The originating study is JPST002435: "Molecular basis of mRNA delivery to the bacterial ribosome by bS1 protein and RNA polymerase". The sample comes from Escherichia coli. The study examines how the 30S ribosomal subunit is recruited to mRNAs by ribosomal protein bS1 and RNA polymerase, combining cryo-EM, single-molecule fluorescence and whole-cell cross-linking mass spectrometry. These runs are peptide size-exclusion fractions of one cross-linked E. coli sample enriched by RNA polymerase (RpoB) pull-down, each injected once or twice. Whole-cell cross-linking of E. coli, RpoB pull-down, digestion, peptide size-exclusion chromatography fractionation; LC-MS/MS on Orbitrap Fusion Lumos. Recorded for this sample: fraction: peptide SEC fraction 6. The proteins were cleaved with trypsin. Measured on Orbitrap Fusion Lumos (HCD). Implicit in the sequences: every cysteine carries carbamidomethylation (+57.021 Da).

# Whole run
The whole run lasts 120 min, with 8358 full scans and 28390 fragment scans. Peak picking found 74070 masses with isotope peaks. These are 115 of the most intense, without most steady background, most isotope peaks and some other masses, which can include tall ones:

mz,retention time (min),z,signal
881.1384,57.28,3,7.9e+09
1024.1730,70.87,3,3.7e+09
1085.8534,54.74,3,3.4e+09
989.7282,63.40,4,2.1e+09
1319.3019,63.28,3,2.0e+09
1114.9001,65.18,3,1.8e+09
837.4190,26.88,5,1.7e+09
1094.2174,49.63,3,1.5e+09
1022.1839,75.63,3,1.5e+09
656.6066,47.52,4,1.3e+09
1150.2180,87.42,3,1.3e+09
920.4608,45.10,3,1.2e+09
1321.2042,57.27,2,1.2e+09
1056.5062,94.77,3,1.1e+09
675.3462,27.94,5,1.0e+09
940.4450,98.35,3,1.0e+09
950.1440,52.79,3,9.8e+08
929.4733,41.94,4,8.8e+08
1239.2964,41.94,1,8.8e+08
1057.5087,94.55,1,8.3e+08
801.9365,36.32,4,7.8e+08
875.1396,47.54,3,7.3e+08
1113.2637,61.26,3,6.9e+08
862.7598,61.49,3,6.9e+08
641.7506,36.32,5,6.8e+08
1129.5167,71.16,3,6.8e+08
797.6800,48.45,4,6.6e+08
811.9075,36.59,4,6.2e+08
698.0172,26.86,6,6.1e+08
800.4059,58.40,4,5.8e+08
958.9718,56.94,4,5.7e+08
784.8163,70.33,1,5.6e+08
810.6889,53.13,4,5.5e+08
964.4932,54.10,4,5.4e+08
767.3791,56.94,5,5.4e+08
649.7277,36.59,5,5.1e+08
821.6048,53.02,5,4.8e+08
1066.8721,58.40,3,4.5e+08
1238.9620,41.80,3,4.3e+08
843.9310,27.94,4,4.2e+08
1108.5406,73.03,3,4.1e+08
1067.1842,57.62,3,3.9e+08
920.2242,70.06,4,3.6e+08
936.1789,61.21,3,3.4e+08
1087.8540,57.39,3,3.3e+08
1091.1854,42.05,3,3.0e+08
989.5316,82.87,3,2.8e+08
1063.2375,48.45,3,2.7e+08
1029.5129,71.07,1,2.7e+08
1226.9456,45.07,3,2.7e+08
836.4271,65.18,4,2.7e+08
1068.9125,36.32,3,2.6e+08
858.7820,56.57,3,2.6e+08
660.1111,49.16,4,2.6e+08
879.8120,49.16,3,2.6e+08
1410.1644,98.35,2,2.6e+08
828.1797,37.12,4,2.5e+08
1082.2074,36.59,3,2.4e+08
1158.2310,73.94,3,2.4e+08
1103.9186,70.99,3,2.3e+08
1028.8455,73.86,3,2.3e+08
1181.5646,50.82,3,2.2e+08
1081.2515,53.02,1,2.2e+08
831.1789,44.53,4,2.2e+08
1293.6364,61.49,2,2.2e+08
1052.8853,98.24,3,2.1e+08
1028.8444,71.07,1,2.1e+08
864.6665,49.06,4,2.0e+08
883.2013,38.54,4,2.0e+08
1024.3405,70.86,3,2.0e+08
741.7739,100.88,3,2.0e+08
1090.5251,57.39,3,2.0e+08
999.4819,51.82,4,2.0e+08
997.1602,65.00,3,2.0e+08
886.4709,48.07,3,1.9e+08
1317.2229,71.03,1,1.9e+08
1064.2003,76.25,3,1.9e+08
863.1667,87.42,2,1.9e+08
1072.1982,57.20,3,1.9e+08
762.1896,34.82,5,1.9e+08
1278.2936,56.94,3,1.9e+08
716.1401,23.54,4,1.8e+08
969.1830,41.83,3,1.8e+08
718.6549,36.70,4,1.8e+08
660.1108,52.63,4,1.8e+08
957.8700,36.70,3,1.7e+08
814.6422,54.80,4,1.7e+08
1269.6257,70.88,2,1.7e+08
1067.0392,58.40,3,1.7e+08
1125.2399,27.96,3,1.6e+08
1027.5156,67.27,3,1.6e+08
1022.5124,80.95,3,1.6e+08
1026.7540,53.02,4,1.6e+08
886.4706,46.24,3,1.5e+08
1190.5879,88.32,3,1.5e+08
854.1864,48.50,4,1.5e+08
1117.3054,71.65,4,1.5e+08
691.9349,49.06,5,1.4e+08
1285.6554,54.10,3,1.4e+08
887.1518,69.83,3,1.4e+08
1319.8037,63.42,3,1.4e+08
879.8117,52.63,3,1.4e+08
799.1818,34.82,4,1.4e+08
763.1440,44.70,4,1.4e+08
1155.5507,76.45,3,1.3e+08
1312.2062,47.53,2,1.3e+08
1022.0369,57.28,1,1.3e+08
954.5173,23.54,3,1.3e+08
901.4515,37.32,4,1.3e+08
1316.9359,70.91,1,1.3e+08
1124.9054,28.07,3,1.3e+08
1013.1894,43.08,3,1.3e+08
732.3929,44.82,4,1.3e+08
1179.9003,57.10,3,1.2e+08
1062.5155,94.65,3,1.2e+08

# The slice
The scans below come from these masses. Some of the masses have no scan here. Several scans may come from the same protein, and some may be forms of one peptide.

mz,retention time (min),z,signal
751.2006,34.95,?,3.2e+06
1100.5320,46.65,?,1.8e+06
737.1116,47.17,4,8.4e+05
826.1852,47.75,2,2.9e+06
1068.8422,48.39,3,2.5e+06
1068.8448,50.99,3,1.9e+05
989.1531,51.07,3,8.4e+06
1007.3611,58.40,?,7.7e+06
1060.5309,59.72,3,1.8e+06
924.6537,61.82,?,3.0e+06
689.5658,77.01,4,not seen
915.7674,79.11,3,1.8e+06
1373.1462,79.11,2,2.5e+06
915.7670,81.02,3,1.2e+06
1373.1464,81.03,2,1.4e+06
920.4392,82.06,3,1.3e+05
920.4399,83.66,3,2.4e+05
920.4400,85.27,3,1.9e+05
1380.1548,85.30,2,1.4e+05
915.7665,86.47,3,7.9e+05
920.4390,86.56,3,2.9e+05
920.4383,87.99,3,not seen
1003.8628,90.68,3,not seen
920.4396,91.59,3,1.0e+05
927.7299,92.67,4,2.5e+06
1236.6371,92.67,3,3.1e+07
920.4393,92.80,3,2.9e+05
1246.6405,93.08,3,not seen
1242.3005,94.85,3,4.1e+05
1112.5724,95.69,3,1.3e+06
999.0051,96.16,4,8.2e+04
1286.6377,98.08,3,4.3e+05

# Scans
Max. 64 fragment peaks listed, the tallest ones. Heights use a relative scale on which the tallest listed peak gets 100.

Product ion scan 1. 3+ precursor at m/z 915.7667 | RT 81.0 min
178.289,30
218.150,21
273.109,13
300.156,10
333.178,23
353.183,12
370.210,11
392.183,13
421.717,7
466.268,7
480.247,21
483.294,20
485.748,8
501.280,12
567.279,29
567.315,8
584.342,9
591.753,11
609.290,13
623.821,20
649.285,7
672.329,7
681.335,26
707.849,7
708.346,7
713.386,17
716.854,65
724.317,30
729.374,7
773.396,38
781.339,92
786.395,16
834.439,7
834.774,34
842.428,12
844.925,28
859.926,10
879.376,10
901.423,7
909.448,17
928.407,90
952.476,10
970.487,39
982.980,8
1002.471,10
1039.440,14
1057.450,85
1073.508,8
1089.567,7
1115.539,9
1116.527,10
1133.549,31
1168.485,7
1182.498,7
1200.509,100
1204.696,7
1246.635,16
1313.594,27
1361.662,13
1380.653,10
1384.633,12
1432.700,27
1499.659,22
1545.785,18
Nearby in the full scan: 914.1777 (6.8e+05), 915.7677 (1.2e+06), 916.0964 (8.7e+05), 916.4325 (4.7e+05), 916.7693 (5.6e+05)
ID: QQILTEEQYLDALE[Methyl]EFGDEFDAK, 90%
Assigned peaks:
mz,ion
218.150,y2
273.109,E[Methyl]E internal
300.156,LDA internal
333.178,y3
353.183,b3-NH3
370.210,b3
392.183,YLD internal
466.268,b4-NH3
480.247,y4
483.294,b4
567.315,b5-NH3
584.342,b5
591.753,y10-H2O++
609.290,y5
713.386,b6
724.317,y6
781.339,y7
842.428,b7
928.407,y8
952.476,b8-H2O
970.487,b8
1039.440,y9-H2O
1057.450,y9
1115.539,b9-H2O
1116.527,b9-NH3
1133.549,b9
1182.498,y10-H2O
1200.509,y10
1246.635,b10
1313.594,y11
1361.662,b11
1384.633,y12
1432.700,b12
1499.659,y13
1545.785,b13

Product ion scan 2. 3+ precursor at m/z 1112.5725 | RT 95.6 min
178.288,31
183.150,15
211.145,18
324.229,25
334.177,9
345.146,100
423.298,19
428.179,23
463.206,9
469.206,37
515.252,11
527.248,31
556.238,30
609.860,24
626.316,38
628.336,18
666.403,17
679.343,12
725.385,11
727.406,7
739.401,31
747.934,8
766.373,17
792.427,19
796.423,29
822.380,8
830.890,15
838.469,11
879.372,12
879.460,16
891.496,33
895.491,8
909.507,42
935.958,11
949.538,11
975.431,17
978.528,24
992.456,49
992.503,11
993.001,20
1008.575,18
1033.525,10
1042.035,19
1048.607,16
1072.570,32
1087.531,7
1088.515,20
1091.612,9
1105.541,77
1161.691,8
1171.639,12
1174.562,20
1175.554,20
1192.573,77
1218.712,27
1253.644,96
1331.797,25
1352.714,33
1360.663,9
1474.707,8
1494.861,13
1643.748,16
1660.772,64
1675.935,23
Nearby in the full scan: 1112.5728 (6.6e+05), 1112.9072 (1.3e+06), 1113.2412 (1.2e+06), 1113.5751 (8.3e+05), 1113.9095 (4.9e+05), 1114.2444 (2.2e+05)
ID: ALMM[Oxidation]STNNILSPANGEPIIVPSQDVVLGLYY, 50%; else ALM[Oxidation]MSTNNILSPANGEPIIVPSQDVVLGLYY, 40%
The peaks do not settle the modification site.
Assigned peaks (top candidate):
mz,ion
183.150,PI-CO internal
211.145,PI internal
324.229,PII internal
334.177,GLY internal
345.146,y2
423.298,PIIV internal
428.179,PSQD internal
463.206,b4
469.206,PANGE internal
515.252,y4
527.248,PSQDV internal
626.316,PSQDVV internal
628.336,y5
727.406,y6
879.372,b8
975.431,b9-NH3
992.456,b9
1087.531,b10-H2O
1088.515,b10-NH3
1105.541,b10
1174.562,b11-H2O
1175.554,b11-NH3
1192.573,b11
1253.644,y11
1352.714,y12
1360.663,b13
1474.707,b14
1643.748,b16-NH3
1660.772,b16
1675.935,y15

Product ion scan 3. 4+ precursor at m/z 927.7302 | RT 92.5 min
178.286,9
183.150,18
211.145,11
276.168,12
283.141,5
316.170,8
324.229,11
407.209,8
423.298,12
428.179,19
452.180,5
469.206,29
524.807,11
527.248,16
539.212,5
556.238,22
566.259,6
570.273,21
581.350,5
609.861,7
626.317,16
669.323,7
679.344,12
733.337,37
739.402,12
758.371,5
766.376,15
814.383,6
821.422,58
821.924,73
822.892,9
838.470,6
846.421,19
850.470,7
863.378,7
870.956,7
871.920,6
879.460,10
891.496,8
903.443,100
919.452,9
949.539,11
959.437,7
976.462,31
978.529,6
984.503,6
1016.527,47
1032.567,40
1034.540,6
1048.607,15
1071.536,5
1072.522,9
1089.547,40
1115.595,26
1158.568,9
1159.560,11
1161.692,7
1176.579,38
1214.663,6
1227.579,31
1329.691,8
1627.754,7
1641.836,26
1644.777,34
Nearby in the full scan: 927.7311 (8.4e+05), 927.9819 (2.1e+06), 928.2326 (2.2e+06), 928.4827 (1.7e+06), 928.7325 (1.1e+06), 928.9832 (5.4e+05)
ID: ALMMSTNNILSPANGEPIIVPSQDVVLGLYYMTR, 99%
Assigned peaks:
mz,ion
183.150,PI-CO internal
211.145,PI internal
276.168,y2
283.141,PAN internal
316.170,b3
324.229,PII internal
407.209,y3
423.298,PIIV internal
428.179,PSQD internal
469.206,PANGE internal
527.248,PSQDV internal
566.259,PANGEP internal
570.273,y4
626.317,PSQDVV internal
733.337,y5
821.422,y14++
821.924,y14++ 13C
846.421,y6
863.378,b8
870.956,y15++
903.443,y7
959.437,b9-NH3
976.462,b9
1016.527,y8
1032.567,y18++
1071.536,b10-H2O
1072.522,b10-NH3
1089.547,b10
1115.595,y9
1158.568,b11-H2O
1159.560,b11-NH3
1176.579,b11
1214.663,y10
1329.691,y11
1627.754,b16-NH3
1641.836,y14
1644.777,b16

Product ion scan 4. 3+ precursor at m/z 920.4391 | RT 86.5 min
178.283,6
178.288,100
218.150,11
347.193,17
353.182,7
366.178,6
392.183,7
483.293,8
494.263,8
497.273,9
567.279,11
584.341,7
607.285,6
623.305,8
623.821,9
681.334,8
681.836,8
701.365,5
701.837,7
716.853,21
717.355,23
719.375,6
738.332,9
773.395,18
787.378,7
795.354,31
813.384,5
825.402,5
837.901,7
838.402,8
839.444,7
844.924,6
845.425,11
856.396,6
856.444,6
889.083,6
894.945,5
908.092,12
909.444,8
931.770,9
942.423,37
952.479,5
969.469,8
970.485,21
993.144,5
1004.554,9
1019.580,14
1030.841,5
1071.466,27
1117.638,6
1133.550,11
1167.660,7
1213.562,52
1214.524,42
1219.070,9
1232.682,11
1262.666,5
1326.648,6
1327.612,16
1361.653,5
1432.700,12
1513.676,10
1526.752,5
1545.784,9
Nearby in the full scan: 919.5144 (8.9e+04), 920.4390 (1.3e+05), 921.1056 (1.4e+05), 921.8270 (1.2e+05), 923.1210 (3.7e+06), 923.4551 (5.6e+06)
ID: unknown

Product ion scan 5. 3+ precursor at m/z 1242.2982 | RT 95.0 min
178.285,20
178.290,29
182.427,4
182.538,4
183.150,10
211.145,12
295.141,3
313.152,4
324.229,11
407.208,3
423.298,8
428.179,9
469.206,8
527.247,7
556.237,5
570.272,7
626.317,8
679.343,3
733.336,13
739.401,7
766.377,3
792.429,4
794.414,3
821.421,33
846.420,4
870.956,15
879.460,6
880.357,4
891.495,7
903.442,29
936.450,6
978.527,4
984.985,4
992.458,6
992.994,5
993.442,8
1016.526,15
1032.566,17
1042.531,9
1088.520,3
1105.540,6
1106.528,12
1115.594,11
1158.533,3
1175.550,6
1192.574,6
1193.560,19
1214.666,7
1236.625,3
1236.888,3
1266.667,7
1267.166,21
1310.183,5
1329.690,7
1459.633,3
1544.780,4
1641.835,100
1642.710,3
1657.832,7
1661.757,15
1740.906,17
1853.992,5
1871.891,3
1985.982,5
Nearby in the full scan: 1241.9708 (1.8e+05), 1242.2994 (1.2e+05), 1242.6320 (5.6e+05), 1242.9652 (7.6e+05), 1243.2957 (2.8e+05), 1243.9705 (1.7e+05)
ID: ALMM[Oxidation]STN[Deamidated]NILSPANGEPIIVPSQDVVLGLYYMTR, 35%; else ALM[Oxidation]MSTNN[Deamidated]ILSPANGEPIIVPSQDVVLGLYYMTR, 30%; else ALM[Oxidation]MSTN[Deamidated]NILSPANGEPIIVPSQDVVLGLYYMTR, 30%
The peaks do not settle the modification site.
Assigned peaks (top candidate):
mz,ion
183.150,PI-CO internal
211.145,PI internal
295.141,PSQ-H2O internal
313.152,PSQ internal
324.229,PII internal
407.208,y3
423.298,PIIV internal
428.179,PSQD internal
469.206,PANGE internal
527.247,PSQDV internal
570.272,y4
626.317,PSQDVV internal
733.336,y5
821.421,y14++
846.420,y6
870.956,y15++
880.357,b8
903.442,y7
993.442,b9
1016.526,y8
1032.566,y18++
1042.531,b10-CH4SO
1088.520,b10-H2O
1106.528,b10
1115.594,y9
1175.550,b11-H2O
1193.560,b11
1214.666,y10
1236.625,precursor-NH3+++
1266.667,y23++
1310.183,y24++
1329.690,y11
1544.780,y13
1641.835,y14
1661.757,b16
1740.906,y15
1853.992,y16
1871.891,b18

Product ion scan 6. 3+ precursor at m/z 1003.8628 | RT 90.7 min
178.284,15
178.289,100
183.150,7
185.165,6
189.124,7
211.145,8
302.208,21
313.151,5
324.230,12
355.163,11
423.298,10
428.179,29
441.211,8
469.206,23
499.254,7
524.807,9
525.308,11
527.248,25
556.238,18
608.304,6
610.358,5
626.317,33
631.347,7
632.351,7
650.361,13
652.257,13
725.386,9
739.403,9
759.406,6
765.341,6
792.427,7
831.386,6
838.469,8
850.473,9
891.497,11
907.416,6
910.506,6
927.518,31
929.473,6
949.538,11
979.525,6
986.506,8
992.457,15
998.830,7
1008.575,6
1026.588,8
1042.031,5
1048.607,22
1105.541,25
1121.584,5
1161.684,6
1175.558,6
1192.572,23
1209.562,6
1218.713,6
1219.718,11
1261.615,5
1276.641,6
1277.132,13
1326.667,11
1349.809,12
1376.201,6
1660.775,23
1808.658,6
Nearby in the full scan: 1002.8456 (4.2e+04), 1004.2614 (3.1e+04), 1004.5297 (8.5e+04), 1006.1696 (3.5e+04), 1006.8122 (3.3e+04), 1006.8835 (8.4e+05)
ID: ALMM[Oxidation]STNNILSPANGEPIIVPSQDVVLGL, 50%; else ALM[Oxidation]MSTNNILSPANGEPIIVPSQDVVLGL, 40%
The peaks do not settle the modification site.
Assigned peaks (top candidate):
mz,ion
189.124,y2
302.208,y3
313.151,PSQ internal
324.230,PII internal
423.298,PIIV internal
428.179,PSQD internal
469.206,PANGE internal
527.248,PSQDV internal
626.317,PSQDVV internal
927.518,y9
992.457,b9
1008.575,y10-H2O
1026.588,y10
1105.541,b10
1175.558,b11-NH3
1192.572,b11
1349.809,y13
1660.775,b16

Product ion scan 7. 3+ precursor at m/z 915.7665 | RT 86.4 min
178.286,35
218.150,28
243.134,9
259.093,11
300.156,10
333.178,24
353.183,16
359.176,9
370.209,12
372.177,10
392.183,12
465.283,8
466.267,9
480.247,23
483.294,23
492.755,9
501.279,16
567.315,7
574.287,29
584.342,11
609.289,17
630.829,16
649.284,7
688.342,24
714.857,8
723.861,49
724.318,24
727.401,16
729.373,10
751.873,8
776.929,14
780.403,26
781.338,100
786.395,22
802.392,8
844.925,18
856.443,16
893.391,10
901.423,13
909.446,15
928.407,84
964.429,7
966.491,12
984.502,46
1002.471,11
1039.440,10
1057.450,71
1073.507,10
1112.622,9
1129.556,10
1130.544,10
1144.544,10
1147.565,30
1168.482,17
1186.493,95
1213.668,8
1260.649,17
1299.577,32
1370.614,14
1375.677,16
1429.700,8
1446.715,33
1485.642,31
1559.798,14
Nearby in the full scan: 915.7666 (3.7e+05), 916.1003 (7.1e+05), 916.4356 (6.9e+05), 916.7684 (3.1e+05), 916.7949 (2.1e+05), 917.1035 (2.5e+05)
Same precursor as scan 1, but 5 min later. A modification may sit on another residue here, which would move the fragments between the two sites. Shared peaks include that scan's y2, y3, y4, y5, y6, y7, y8 and y9.
ID: QQILTE[Methyl]EQYLDALEEFGDEFDAK, 80%; else QQILTEE[Methyl]QYLDALEEFGDEFDAK, 5%
The peaks do not settle the modification site.
Assigned peaks (top candidate):
mz,ion
218.150,y2
243.134,LE internal
259.093,EE internal
300.156,LDA internal
333.178,y3
353.183,b3-NH3
370.209,b3
372.177,LEE internal
392.183,YLD internal
465.283,b4-H2O
466.267,b4-NH3
480.247,y4
483.294,b4
567.315,b5-NH3
584.342,b5
609.289,y5
724.318,y6
727.401,b6
781.338,y7
856.443,b7
928.407,y8
966.491,b8-H2O
984.502,b8
1039.440,y9-H2O
1057.450,y9
1129.556,b9-H2O
1130.544,b9-NH3
1147.565,b9
1168.482,y10-H2O
1186.493,y10
1260.649,b10
1299.577,y11
1370.614,y12
1375.677,b11
1429.700,b12-NH3
1446.715,b12
1485.642,y13
1559.798,b13

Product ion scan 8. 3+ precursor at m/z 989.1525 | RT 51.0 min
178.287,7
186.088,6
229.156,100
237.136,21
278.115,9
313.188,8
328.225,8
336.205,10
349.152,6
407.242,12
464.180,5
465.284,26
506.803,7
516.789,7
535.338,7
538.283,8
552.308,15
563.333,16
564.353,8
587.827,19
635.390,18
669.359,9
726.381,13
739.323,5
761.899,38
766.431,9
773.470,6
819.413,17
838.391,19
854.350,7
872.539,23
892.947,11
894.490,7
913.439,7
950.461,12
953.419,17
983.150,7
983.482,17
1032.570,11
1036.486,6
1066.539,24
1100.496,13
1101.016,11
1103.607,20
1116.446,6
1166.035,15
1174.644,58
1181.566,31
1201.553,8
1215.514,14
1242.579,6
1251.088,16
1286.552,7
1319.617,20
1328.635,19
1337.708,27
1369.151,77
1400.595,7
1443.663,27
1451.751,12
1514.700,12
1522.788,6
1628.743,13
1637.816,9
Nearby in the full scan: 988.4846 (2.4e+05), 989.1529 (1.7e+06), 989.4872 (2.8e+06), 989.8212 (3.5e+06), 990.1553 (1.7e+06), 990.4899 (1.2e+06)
ID: AIQLHPLVCAAYNADFDGDQMAVHVPL, 99%
Assigned peaks:
mz,ion
186.088,NA internal
229.156,y2
237.136,VH internal
278.115,YN internal
313.188,b3
328.225,y3
336.205,VHV internal
349.152,AYN internal
407.242,AVHV internal
464.180,YNAD internal
465.284,y4
516.789,b9++
535.338,a5
552.308,b10++
563.333,b5
564.353,y5
587.827,b11++
635.390,y6
669.359,b12++
726.381,b13++
761.899,b14++
766.431,y7
773.470,b7
819.413,b15++
872.539,b8
892.947,b16++
894.490,y8
950.461,b17++
983.150,precursor-H2O+++
983.482,precursor-NH3+++
1032.570,b9
1036.486,b19++
1066.539,y10
1103.607,b10
1166.035,b21++
1174.644,b11
1181.566,y11
1201.553,b22++
1242.579,b23-NH3++
1251.088,b23++
1319.617,b24++
1328.635,y12
1337.708,b12
1369.151,b25++
1443.663,y13
1451.751,b13
1514.700,y14
1522.788,b14
1628.743,y15
1637.816,b15

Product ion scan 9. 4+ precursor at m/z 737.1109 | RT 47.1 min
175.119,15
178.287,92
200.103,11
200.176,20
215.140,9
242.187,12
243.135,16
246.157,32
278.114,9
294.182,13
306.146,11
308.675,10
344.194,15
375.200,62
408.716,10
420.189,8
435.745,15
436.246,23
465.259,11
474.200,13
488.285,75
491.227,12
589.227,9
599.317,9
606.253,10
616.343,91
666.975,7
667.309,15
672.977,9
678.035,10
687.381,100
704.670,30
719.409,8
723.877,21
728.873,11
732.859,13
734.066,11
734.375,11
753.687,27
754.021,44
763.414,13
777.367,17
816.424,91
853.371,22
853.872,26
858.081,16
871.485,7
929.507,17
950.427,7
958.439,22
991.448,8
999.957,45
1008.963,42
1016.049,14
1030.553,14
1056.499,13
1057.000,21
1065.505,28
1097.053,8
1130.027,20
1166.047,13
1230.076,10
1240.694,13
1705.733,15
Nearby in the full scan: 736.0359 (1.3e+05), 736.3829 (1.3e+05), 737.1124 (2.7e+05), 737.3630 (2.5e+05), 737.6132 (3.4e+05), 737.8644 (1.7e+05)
ID: AAYNADFDGDQMAVHVPLTLEAQLEAR, 99%
Assigned peaks:
mz,ion
175.119,y1
200.103,AQ internal
215.140,LT internal
243.135,LE internal
246.157,y2
278.114,YN internal
306.146,b3
308.675,y5++
344.194,y6++
375.200,y3
408.716,y7++
420.189,b4
465.259,y8++
474.200,b5-NH3
488.285,y4
491.227,b5
589.227,b6-NH3
599.317,y5-NH3
606.253,b6
616.343,y5
687.381,y6
732.859,precursor-NH3++++
816.424,y7
853.371,b16++
853.872,b16++ 13C
929.507,y8
958.439,b18++
999.957,b19-H2O++
1008.963,b19++
1030.553,y9
1056.499,b20-H2O++
1057.000,b20-NH3++
1065.505,b20++
1097.053,y20++
1130.027,b21++
1240.694,y11
1705.733,b16

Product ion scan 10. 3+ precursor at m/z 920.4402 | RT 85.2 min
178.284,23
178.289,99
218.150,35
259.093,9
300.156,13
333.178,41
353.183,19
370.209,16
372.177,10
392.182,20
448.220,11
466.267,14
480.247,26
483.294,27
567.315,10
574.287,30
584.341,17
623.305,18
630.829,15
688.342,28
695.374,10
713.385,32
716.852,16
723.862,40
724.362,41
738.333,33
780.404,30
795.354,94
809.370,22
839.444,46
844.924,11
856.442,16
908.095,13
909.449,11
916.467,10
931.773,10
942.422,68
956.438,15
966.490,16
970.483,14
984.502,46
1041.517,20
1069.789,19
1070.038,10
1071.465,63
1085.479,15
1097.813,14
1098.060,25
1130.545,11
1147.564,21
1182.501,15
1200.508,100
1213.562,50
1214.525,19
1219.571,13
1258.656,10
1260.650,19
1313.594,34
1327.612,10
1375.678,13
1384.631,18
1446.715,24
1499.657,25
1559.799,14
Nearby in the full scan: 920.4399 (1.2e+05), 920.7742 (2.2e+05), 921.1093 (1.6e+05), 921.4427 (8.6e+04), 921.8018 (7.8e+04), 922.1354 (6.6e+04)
Relative to scan 1, this peptide measures about 14.02 Da heavier. The peaks in common include scan 1's b6, y2, y3, y4, y10, y11, y12 and y13. Moved by the same mass: scan 1's b7 to 856.442, b8 to 984.502, b9 to 1147.564, b10 to 1260.650, b11 to 1375.678.
ID: QQILTEE[Methyl]QYLDALEEFGDE[Methyl]FDAK, 85%
Assigned peaks:
mz,ion
218.150,y2
259.093,EE internal
300.156,LDA internal
333.178,y3
353.183,b3-NH3
370.209,b3
372.177,LEE internal
392.182,YLD internal
466.267,b4-NH3
480.247,y4
483.294,b4
567.315,b5-NH3
584.341,b5
623.305,y5
695.374,b6-H2O
713.385,b6
738.333,y6
795.354,y7
856.442,b7
942.422,y8
966.490,b8-H2O
984.502,b8
1071.465,y9
1130.545,b9-NH3
1147.564,b9
1182.501,y10-H2O
1200.508,y10
1260.650,b10
1313.594,y11
1375.678,b11
1384.631,y12
1446.715,b12
1499.657,y13
1559.799,b13

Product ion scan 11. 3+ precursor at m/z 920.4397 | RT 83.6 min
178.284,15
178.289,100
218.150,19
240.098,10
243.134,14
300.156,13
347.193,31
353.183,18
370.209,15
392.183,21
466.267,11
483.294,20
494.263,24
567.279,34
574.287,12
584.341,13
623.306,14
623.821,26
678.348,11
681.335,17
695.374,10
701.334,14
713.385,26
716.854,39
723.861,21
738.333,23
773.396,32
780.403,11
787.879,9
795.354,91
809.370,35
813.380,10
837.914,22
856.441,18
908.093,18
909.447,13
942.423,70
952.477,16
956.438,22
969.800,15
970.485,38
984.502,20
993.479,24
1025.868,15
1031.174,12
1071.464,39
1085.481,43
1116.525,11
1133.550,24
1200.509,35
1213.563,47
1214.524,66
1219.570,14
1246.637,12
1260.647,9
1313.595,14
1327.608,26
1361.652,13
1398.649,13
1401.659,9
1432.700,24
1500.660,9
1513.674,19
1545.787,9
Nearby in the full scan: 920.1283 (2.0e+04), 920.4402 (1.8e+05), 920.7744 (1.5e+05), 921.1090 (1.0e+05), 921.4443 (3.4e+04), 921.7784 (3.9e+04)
ID: none found

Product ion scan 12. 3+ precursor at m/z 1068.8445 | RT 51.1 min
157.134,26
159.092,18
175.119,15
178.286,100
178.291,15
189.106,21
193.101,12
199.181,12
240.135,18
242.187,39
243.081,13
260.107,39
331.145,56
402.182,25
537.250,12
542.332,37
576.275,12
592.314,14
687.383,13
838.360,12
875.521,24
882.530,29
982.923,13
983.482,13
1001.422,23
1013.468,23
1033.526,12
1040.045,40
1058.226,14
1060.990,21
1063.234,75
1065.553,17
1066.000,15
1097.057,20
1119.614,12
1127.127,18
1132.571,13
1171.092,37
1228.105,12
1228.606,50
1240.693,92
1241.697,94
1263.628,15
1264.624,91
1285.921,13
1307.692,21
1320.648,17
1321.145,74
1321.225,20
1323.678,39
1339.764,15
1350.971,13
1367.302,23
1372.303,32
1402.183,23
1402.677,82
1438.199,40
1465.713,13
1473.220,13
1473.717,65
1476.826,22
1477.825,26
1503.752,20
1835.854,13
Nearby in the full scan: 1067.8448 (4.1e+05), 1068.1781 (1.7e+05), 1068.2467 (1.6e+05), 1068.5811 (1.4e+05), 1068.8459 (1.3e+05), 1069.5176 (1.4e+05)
Against scan 9, this peptide measures about 259.10 Da heavier. Shared peaks include that scan's y1, y6, y11 and y20++. Shifted by that mass, divided by the ion's charge: scan 9's b16++ to 982.923 (b18++ here).
ID: VCAAYNADFDGDQMAVHVPLTLEAQLEAR, 90%
Assigned peaks:
mz,ion
175.119,y1
260.107,b2
331.145,b3
402.182,b4
687.383,y6
982.923,b18++
1097.057,y20++
1228.105,y22++
1240.693,y11
1241.697,y11 13C
1263.628,y23++
1320.648,y24++
1339.764,y12
1402.183,y25++
1473.220,y27++
1476.826,y13
1477.825,y13 13C

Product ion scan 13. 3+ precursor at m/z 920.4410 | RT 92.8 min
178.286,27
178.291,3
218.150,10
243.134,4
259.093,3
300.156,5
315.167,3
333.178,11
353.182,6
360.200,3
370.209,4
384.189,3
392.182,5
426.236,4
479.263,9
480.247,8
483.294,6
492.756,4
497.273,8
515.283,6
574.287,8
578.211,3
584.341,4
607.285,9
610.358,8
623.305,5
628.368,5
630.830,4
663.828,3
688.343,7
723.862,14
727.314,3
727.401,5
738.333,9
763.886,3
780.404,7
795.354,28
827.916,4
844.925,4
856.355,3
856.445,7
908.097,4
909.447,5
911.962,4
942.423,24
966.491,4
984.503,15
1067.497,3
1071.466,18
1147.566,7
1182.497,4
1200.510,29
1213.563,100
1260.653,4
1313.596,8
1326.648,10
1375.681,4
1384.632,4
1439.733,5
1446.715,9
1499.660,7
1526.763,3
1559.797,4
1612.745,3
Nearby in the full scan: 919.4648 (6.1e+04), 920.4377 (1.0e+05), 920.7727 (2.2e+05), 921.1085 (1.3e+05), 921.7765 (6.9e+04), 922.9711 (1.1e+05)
The same precursor as scan 10, but 8 min later. A modification may sit on another residue here, which would move the fragments between the two sites. Shared peaks include that scan's y6, y7, y8, y9, y10, y11, y12 and y13.
ID: QQILTE[Methyl]EQYLDALEEFGDE[Methyl]FDAK, 80%; else QQILTEE[Methyl]QYLDALEEFGDE[Methyl]FDAK, 5%
The peaks do not settle the modification site.
Assigned peaks (top candidate):
mz,ion
218.150,y2
243.134,LE internal
259.093,EE internal
300.156,LDA internal
315.167,y3-H2O
333.178,y3
353.182,b3-NH3
370.209,b3
392.182,YLD internal
480.247,y4
483.294,b4
584.341,b5
623.305,y5
727.401,b6
738.333,y6
795.354,y7
856.445,b7
942.423,y8
966.491,b8-H2O
984.503,b8
1071.466,y9
1147.566,b9
1182.497,y10-H2O
1200.510,y10
1260.653,b10
1313.596,y11
1375.681,b11
1384.632,y12
1446.715,b12
1499.660,y13
1559.797,b13
1612.745,y14

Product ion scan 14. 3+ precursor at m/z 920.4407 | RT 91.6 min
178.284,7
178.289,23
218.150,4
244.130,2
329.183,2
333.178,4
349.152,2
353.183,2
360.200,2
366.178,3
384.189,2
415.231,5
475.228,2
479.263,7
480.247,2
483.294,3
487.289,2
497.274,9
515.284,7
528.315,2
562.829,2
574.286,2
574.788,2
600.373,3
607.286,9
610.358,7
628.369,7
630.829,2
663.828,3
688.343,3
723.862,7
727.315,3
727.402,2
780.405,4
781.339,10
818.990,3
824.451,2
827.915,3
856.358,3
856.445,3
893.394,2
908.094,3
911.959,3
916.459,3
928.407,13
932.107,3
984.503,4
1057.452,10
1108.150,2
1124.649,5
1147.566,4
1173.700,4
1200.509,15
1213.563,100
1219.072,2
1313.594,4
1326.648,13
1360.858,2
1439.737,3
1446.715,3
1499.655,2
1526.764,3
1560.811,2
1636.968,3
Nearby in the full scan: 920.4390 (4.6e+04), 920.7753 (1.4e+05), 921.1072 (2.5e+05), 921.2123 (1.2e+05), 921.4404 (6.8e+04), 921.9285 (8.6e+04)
The same precursor as scan 10, but 6 min later. A modification may sit on another residue here, which would move the fragments between the two sites. Shared peaks include scan 10's b9, b12, y2, y3, y4, y10, y11 and y13.
ID: QQILTE[Methyl]EQYLDALE[Methyl]EFGDEFDAK, 80%; else QQILTEE[Methyl]QYLDALE[Methyl]EFGDEFDAK, 5%
The peaks do not settle the modification site.
Assigned peaks (top candidate):
mz,ion
218.150,y2
333.178,y3
353.183,b3-NH3
480.247,y4
483.294,b4
727.402,b6
781.339,y7
856.445,b7
928.407,y8
984.503,b8
1057.452,y9
1147.566,b9
1200.509,y10
1313.594,y11
1446.715,b12
1499.655,y13

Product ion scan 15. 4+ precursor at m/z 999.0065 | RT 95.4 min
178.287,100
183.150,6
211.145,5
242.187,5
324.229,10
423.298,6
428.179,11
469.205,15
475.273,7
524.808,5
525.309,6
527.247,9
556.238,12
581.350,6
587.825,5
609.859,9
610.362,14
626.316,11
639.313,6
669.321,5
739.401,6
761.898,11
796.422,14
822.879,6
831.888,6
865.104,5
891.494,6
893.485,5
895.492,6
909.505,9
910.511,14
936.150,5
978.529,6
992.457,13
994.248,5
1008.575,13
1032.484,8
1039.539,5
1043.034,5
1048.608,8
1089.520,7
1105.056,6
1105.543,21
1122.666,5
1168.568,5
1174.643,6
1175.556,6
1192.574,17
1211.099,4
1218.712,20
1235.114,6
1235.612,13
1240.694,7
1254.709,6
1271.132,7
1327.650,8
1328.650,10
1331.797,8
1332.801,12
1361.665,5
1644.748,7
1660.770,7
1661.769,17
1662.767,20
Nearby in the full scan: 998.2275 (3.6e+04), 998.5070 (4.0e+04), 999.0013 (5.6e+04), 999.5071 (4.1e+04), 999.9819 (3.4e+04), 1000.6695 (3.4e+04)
Against scan 8, the neutral mass is about 1027.56 Da heavier. Shared peaks include that scan's b11, b11++ and b14++.
ID: AIQLHPLVCAAYNADFDGDQM[Oxidation]AVHVPLTLEAQLEAR, 60%
Assigned peaks:
mz,ion
587.825,b11++
761.898,b14++
1105.056,y20++
1174.643,b11
1240.694,y11
1328.650,y24++

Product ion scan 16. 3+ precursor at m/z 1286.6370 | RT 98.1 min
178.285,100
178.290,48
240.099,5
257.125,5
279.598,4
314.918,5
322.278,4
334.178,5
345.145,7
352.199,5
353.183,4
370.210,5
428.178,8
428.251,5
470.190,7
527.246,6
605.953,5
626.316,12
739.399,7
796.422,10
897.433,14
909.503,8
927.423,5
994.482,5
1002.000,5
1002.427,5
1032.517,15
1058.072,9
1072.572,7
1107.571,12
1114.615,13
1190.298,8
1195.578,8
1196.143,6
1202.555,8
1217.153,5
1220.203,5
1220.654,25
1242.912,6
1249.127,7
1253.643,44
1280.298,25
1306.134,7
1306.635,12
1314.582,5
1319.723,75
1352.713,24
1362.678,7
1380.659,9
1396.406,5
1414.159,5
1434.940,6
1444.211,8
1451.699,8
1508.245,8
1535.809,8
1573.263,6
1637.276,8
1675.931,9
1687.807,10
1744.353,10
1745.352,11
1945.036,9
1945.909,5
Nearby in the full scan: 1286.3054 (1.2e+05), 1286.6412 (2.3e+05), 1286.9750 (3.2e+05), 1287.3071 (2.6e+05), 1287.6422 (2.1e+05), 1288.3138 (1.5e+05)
ID: QQILTEEQYLDALEEFGDEFDAKMGAEAIQALLK selected as M+1, 60%
Assigned peaks:
mz,ion
240.099,b2-NH3
257.125,b2
352.199,b3-H2O
353.183,b3-NH3
370.210,b3
1280.298,precursor-H2O+++
1306.134,y24++
1306.635,y24++ 13C
1362.678,y25++
1444.211,y26++
1508.245,y27++
1637.276,y29++
1687.807,y30++
1744.353,y31++

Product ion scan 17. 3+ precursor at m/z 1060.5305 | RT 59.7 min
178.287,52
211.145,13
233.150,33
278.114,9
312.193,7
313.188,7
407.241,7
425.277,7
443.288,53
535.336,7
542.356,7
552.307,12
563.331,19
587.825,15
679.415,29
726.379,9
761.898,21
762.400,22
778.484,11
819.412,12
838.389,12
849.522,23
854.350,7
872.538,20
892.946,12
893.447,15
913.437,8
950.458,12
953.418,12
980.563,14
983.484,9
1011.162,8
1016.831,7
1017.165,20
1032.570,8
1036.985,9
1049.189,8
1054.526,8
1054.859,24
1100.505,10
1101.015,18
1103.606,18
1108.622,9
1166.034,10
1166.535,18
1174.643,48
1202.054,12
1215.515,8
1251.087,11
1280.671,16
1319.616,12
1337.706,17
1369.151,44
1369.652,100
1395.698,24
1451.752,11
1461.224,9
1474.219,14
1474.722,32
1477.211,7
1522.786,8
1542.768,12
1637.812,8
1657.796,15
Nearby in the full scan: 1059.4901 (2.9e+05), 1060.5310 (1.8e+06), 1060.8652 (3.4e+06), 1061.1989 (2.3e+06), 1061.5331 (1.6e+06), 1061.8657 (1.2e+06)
Compared with scan 8, this peptide measures about 214.13 Da heavier. The peaks in common include scan 8's b15, b15++, b16++, b17++, b21++, b23++, b24++ and b25++. Moved by the same mass: that scan's y2 to 443.288 (y4 here), y3 to 542.356 (y5 here), y4 to 679.415 (y6 here), y5 to 778.484 (y7 here), y6 to 849.522 (y8 here).
ID: AIQLHPLVCAAYNADFDGDQMAVHVPLTL, 99%
Assigned peaks:
mz,ion
211.145,PL internal
233.150,y2
278.114,YN internal
312.193,PLT internal
313.188,b3
407.241,AVHV internal
425.277,y4-H2O
443.288,y4
535.336,a5
542.356,y5
552.307,b10++
563.331,b5
587.825,b11++
679.415,y6
726.379,b13++
761.898,b14++
762.400,b14++ 13C
778.484,y7
819.412,b15++
849.522,y8
872.538,b8
892.946,b16++
893.447,b16++ 13C
950.458,b17++
980.563,y9
1032.570,b9
1054.526,precursor-H2O+++
1054.859,precursor-NH3+++
1100.505,b20++
1101.015,b20++ 13C
1103.606,b10
1108.622,y10
1166.034,b21++
1166.535,b21++ 13C
1174.643,b11
1251.087,b23++
1280.671,y12
1319.616,b24++
1337.706,b12
1369.151,b25++
1369.652,b25++ 13C
1395.698,y13
1451.752,b13
1474.219,b27++
1474.722,b27++ 13C
1522.786,b14
1542.768,y14
1637.812,b15
1657.796,y15

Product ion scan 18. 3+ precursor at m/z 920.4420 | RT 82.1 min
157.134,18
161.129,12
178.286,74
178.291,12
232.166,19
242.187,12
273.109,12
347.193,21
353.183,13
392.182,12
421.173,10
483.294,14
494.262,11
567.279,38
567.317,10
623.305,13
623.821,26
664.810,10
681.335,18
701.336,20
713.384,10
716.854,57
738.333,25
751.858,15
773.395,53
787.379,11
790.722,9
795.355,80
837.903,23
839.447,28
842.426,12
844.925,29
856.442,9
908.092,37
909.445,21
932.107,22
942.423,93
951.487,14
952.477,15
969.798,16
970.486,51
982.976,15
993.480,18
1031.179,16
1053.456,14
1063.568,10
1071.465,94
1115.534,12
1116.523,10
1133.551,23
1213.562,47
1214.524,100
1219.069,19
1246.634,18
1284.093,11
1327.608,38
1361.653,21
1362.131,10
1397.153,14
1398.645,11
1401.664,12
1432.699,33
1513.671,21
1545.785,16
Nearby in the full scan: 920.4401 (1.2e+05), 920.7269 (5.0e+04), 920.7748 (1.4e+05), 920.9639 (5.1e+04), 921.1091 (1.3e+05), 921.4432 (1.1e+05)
ID: no peptide assigned

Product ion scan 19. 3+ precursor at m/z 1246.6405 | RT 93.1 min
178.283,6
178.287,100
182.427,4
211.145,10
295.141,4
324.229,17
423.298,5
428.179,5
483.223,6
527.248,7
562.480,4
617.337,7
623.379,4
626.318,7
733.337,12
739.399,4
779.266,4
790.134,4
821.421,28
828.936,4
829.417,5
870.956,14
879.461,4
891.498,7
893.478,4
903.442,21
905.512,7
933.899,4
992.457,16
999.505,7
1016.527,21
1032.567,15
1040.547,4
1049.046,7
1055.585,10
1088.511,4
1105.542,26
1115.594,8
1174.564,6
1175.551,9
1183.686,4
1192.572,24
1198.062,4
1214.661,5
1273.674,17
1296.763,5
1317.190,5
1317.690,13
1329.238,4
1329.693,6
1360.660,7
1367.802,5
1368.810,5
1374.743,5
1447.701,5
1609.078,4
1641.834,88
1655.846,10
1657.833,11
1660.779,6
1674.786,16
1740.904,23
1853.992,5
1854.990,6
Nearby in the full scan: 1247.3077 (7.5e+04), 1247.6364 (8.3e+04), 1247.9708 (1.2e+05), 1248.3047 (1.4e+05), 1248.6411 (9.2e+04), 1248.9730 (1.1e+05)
ID: ALMM[Oxidation]STNNILSPANGE[Methyl]PIIVPSQDVVLGLYYMTR, 20%; else ALM[Oxidation]MSTNNILSPANGE[Methyl]PIIVPSQDVVLGLYYMTR, 15%
The peaks do not settle the modification site.
Assigned peaks (top candidate):
mz,ion
211.145,PI internal
324.229,PII internal
423.298,PIIV internal
428.179,PSQD internal
483.223,PANGE[Methyl] internal
527.248,PSQDV internal
626.318,PSQDVV internal
733.337,y5
821.421,y14++
870.956,y15++
903.442,y7
992.457,b9
999.505,y8-NH3
1016.527,y8
1032.567,y18++
1088.511,b10-NH3
1105.542,b10
1115.594,y9
1174.564,b11-H2O
1175.551,b11-NH3
1192.572,b11
1214.661,y10
1273.674,y23++
1317.190,y24++
1317.690,y24++ 13C
1329.693,y11
1360.660,b13
1641.834,y14
1674.786,b16
1740.904,y15
1853.992,y16
1854.990,y16 13C

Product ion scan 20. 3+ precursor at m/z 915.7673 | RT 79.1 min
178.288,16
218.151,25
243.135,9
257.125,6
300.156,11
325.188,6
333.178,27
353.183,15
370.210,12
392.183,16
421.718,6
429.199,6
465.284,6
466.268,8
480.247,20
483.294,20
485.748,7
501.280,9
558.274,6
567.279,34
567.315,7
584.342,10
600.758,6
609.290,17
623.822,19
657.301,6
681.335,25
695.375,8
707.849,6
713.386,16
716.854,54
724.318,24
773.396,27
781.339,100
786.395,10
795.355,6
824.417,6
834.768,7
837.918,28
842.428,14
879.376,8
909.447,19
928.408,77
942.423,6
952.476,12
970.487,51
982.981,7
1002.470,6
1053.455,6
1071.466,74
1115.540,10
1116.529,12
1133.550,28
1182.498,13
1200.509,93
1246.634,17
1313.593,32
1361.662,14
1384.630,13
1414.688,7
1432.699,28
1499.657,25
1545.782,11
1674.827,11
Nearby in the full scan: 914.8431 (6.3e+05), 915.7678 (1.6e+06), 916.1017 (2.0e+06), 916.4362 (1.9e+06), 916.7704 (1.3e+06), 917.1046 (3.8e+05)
The same precursor as scan 1, but 2 min earlier. A modification may sit on another residue here, which would move the fragments between the two sites. Recurring here: scan 1's y5, y6, y7, y8, y10, y11, y12 and y13.
ID: QQILTEEQYLDALEE[Methyl]FGDEFDAK, 90%
Assigned peaks:
mz,ion
218.151,y2
243.135,LE internal
257.125,b2
300.156,LDA internal
333.178,y3
353.183,b3-NH3
370.210,b3
392.183,YLD internal
429.199,DALE internal
465.284,b4-H2O
466.268,b4-NH3
480.247,y4
483.294,b4
567.315,b5-NH3
584.342,b5
600.758,y10++
609.290,y5
657.301,y11++
695.375,b6-H2O
713.386,b6
724.318,y6
781.339,y7
824.417,b7-H2O
842.428,b7
928.408,y8
952.476,b8-H2O
970.487,b8
1053.455,y9-H2O
1071.466,y9
1115.540,b9-H2O
1116.529,b9-NH3
1133.550,b9
1182.498,y10-H2O
1200.509,y10
1246.634,b10
1313.593,y11
1361.662,b11
1384.630,y12
1414.688,b12-H2O
1432.699,b12
1499.657,y13
1545.782,b13
1674.827,b14

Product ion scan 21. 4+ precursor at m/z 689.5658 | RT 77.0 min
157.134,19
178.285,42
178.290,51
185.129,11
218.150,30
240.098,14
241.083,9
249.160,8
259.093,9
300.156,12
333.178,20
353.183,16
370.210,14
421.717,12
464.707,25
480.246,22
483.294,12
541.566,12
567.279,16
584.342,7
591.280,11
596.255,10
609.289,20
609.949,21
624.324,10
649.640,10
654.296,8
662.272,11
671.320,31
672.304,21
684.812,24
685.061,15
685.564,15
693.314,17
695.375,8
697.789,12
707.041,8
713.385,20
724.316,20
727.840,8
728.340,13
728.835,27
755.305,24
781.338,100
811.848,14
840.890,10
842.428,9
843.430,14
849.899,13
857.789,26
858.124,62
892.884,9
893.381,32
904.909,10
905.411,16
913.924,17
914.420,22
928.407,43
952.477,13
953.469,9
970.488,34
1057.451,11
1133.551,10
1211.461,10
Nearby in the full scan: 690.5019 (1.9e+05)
Compared with scan 10, the neutral mass is about 4.06 Da lighter. The peaks in common include that scan's b3, b4, b5, b6, y2, y3 and y4.
ID: QQILTEEQYLDALEEFGDEFDAK plus an aluminium ion in place of three protons (+23.958 Da), site not determined, 90%
Assigned peaks:
mz,ion
157.134,AL-CO internal
185.129,AL internal
218.150,y2
240.098,b2-NH3
241.083,EE-H2O internal
259.093,EE internal
300.156,LDA internal
333.178,y3
353.183,b3-NH3
370.210,b3
464.707,y8++
480.246,y4
483.294,b4
584.342,b5
591.280,y5-H2O
609.289,y5
662.272,y11++
685.061,precursor-H2O++++
695.375,b6-H2O
697.789,y12++
713.385,b6
724.316,y6
755.305,y13++
781.338,y7
811.848,y14++
842.428,b7
893.381,y15++
928.407,y8
952.477,b8-H2O
953.469,b8-NH3
970.488,b8
1057.451,y9
1133.551,b9

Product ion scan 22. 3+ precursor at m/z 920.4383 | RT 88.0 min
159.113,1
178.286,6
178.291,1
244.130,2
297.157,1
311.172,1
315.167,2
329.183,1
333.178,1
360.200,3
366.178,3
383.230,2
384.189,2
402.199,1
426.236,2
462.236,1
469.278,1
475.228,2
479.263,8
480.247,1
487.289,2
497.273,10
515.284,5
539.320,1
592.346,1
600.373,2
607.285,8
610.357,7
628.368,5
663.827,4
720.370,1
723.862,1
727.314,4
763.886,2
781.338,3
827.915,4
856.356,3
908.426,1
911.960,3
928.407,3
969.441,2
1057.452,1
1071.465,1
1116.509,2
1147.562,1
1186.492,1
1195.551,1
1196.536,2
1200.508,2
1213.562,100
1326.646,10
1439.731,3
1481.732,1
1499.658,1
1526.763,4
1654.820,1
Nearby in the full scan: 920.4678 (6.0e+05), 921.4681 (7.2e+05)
ID: QQILTE[Methyl]EQYLDALEE[Methyl]FGDEFDAK, 10%; else QQILTEE[Methyl]QYLDALEE[Methyl]FGDEFDAK, 10%; else QQILTE[Methyl]EQYLDALE[Methyl]EFGDEFDAK, 10%; else QQILTEE[Methyl]QYLDALE[Methyl]EFGDEFDAK, 10%
The peaks do not settle the modification site.
Assigned peaks (top candidate):
mz,ion
315.167,y3-H2O
333.178,y3
462.236,y4-H2O
480.247,y4
781.338,y7
928.407,y8
1071.465,y9
1147.562,b9
1195.551,y20++
1200.508,y10
1499.658,y13

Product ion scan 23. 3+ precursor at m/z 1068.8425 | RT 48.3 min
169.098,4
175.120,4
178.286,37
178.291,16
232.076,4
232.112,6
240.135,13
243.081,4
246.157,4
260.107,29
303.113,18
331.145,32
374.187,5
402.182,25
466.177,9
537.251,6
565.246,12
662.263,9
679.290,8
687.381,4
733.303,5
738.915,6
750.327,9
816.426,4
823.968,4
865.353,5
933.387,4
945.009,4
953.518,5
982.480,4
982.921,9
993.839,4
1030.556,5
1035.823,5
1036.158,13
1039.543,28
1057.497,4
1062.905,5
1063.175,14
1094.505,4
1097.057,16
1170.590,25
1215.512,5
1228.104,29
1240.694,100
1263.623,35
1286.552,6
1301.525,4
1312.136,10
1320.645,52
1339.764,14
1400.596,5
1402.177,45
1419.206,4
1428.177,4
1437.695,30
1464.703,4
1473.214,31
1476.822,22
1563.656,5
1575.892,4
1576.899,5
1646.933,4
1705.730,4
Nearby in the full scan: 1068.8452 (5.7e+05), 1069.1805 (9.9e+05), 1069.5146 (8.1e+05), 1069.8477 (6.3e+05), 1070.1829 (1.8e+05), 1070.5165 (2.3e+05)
The same precursor as scan 12, but 3 min earlier. Shared peaks include that scan's y12, y13, y20++, y22++, y23++, y24++, y25++ and y27++.
ID: VCAAYNADFDGDQMAVHVPLTLEAQLEAR, 99%
Assigned peaks:
mz,ion
175.120,y1
232.076,CA internal
232.112,a2
246.157,y2
260.107,b2
303.113,CAA internal
331.145,b3
374.187,a4
402.182,b4
466.177,CAAY internal
537.251,a5
565.246,b5
662.263,b6-NH3
679.290,b6
687.381,y6
733.303,b7-NH3
738.915,y13++
750.327,b7
816.426,y7
823.968,y15++
865.353,b8
933.387,b17++
945.009,y17-NH3++
953.518,y17++
982.480,y27+++
982.921,b18++
1030.556,y9
1035.823,y28+++
1036.158,y28+++ 13C
1039.543,y19++
1063.175,precursor-NH3+++
1097.057,y20++
1170.590,y21++
1228.104,y22++
1240.694,y11
1263.623,y23++
1312.136,y24-NH3++
1320.645,y24++
1339.764,y12
1402.177,y25++
1437.695,y26++
1464.703,y27-NH3++
1473.214,y27++
1476.822,y13
1575.892,y14
1576.899,y14 13C
1646.933,y15

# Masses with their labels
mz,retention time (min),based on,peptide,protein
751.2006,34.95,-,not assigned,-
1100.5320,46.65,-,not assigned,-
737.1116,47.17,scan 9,AAYNADFDGDQMAVHVPLTLEAQLEAR,rpoC
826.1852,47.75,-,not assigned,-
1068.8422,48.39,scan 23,VCAAYNADFDGDQMAVHVPLTLEAQLEAR,rpoC
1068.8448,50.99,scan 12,VCAAYNADFDGDQMAVHVPLTLEAQLEAR,rpoC
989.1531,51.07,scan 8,AIQLHPLVCAAYNADFDGDQMAVHVPL,rpoC
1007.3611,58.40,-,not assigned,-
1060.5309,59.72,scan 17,AIQLHPLVCAAYNADFDGDQMAVHVPLTL,rpoC
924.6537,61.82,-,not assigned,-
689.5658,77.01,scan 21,QQILTEEQYLDALEEFGDEFDAK with an aluminium ion in place of three protons (+23.958 Da); the site is not settled,rpoC
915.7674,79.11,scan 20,QQILTEEQYLDALEE[Methyl]FGDEFDAK,rpoC
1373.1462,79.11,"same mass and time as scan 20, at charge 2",QQILTEEQYLDALEE[Methyl]FGDEFDAK,rpoC
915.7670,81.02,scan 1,QQILTEEQYLDALE[Methyl]EFGDEFDAK,rpoC
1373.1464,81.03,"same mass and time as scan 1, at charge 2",QQILTEEQYLDALE[Methyl]EFGDEFDAK,rpoC
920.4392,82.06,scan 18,not assigned,-
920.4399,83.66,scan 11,not assigned,-
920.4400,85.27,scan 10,QQILTEE[Methyl]QYLDALEEFGDE[Methyl]FDAK,rpoC
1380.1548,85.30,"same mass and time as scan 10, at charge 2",QQILTEE[Methyl]QYLDALEEFGDE[Methyl]FDAK,rpoC
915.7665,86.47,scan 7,QQILTE[Methyl]EQYLDALEEFGDEFDAK (site uncertain),rpoC
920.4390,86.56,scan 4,not assigned,-
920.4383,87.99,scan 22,QQILTE[Methyl]EQYLDALEE[Methyl]FGDEFDAK (only a guess),"rpoC, if the peptide is right"
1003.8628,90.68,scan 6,ALMM[Oxidation]STNNILSPANGEPIIVPSQDVVLGL (site uncertain),rpoC
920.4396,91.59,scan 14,QQILTE[Methyl]EQYLDALE[Methyl]EFGDEFDAK (site uncertain),rpoC
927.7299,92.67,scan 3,ALMMSTNNILSPANGEPIIVPSQDVVLGLYYMTR,rpoC
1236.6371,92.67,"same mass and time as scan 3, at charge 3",ALMMSTNNILSPANGEPIIVPSQDVVLGLYYMTR,rpoC
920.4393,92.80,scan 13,QQILTE[Methyl]EQYLDALEEFGDE[Methyl]FDAK (site uncertain),rpoC
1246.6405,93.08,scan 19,ALMM[Oxidation]STNNILSPANGE[Methyl]PIIVPSQDVVLGLYYMTR (only a guess),"rpoC, if the peptide is right"
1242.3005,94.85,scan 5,ALMM[Oxidation]STN[Deamidated]NILSPANGEPIIVPSQDVVLGLYYMTR (site uncertain),rpoC
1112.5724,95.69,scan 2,ALMM[Oxidation]STNNILSPANGEPIIVPSQDVVLGLYY (site uncertain),rpoC
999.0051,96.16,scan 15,AIQLHPLVCAAYNADFDGDQM[Oxidation]AVHVPLTLEAQLEAR (uncertain),"rpoC, if the peptide is right"
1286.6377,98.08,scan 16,QQILTEEQYLDALEEFGDEFDAKMGAEAIQALLK selected as M+1 (uncertain),"rpoC, if the peptide is right"

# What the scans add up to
- Scans 1, 2, 3, 5, 6, 7, 8, 9, 10, 12, 13, 14, 17, 20, 21 and 23: 8 peptides of DNA-directed RNA polymerase subunit beta' (rpoC, P0A8T8). These scans cover residues 157-179 and 446-515 of its 1407 residues. Scans 15, 16, 19 and 22 may belong here too.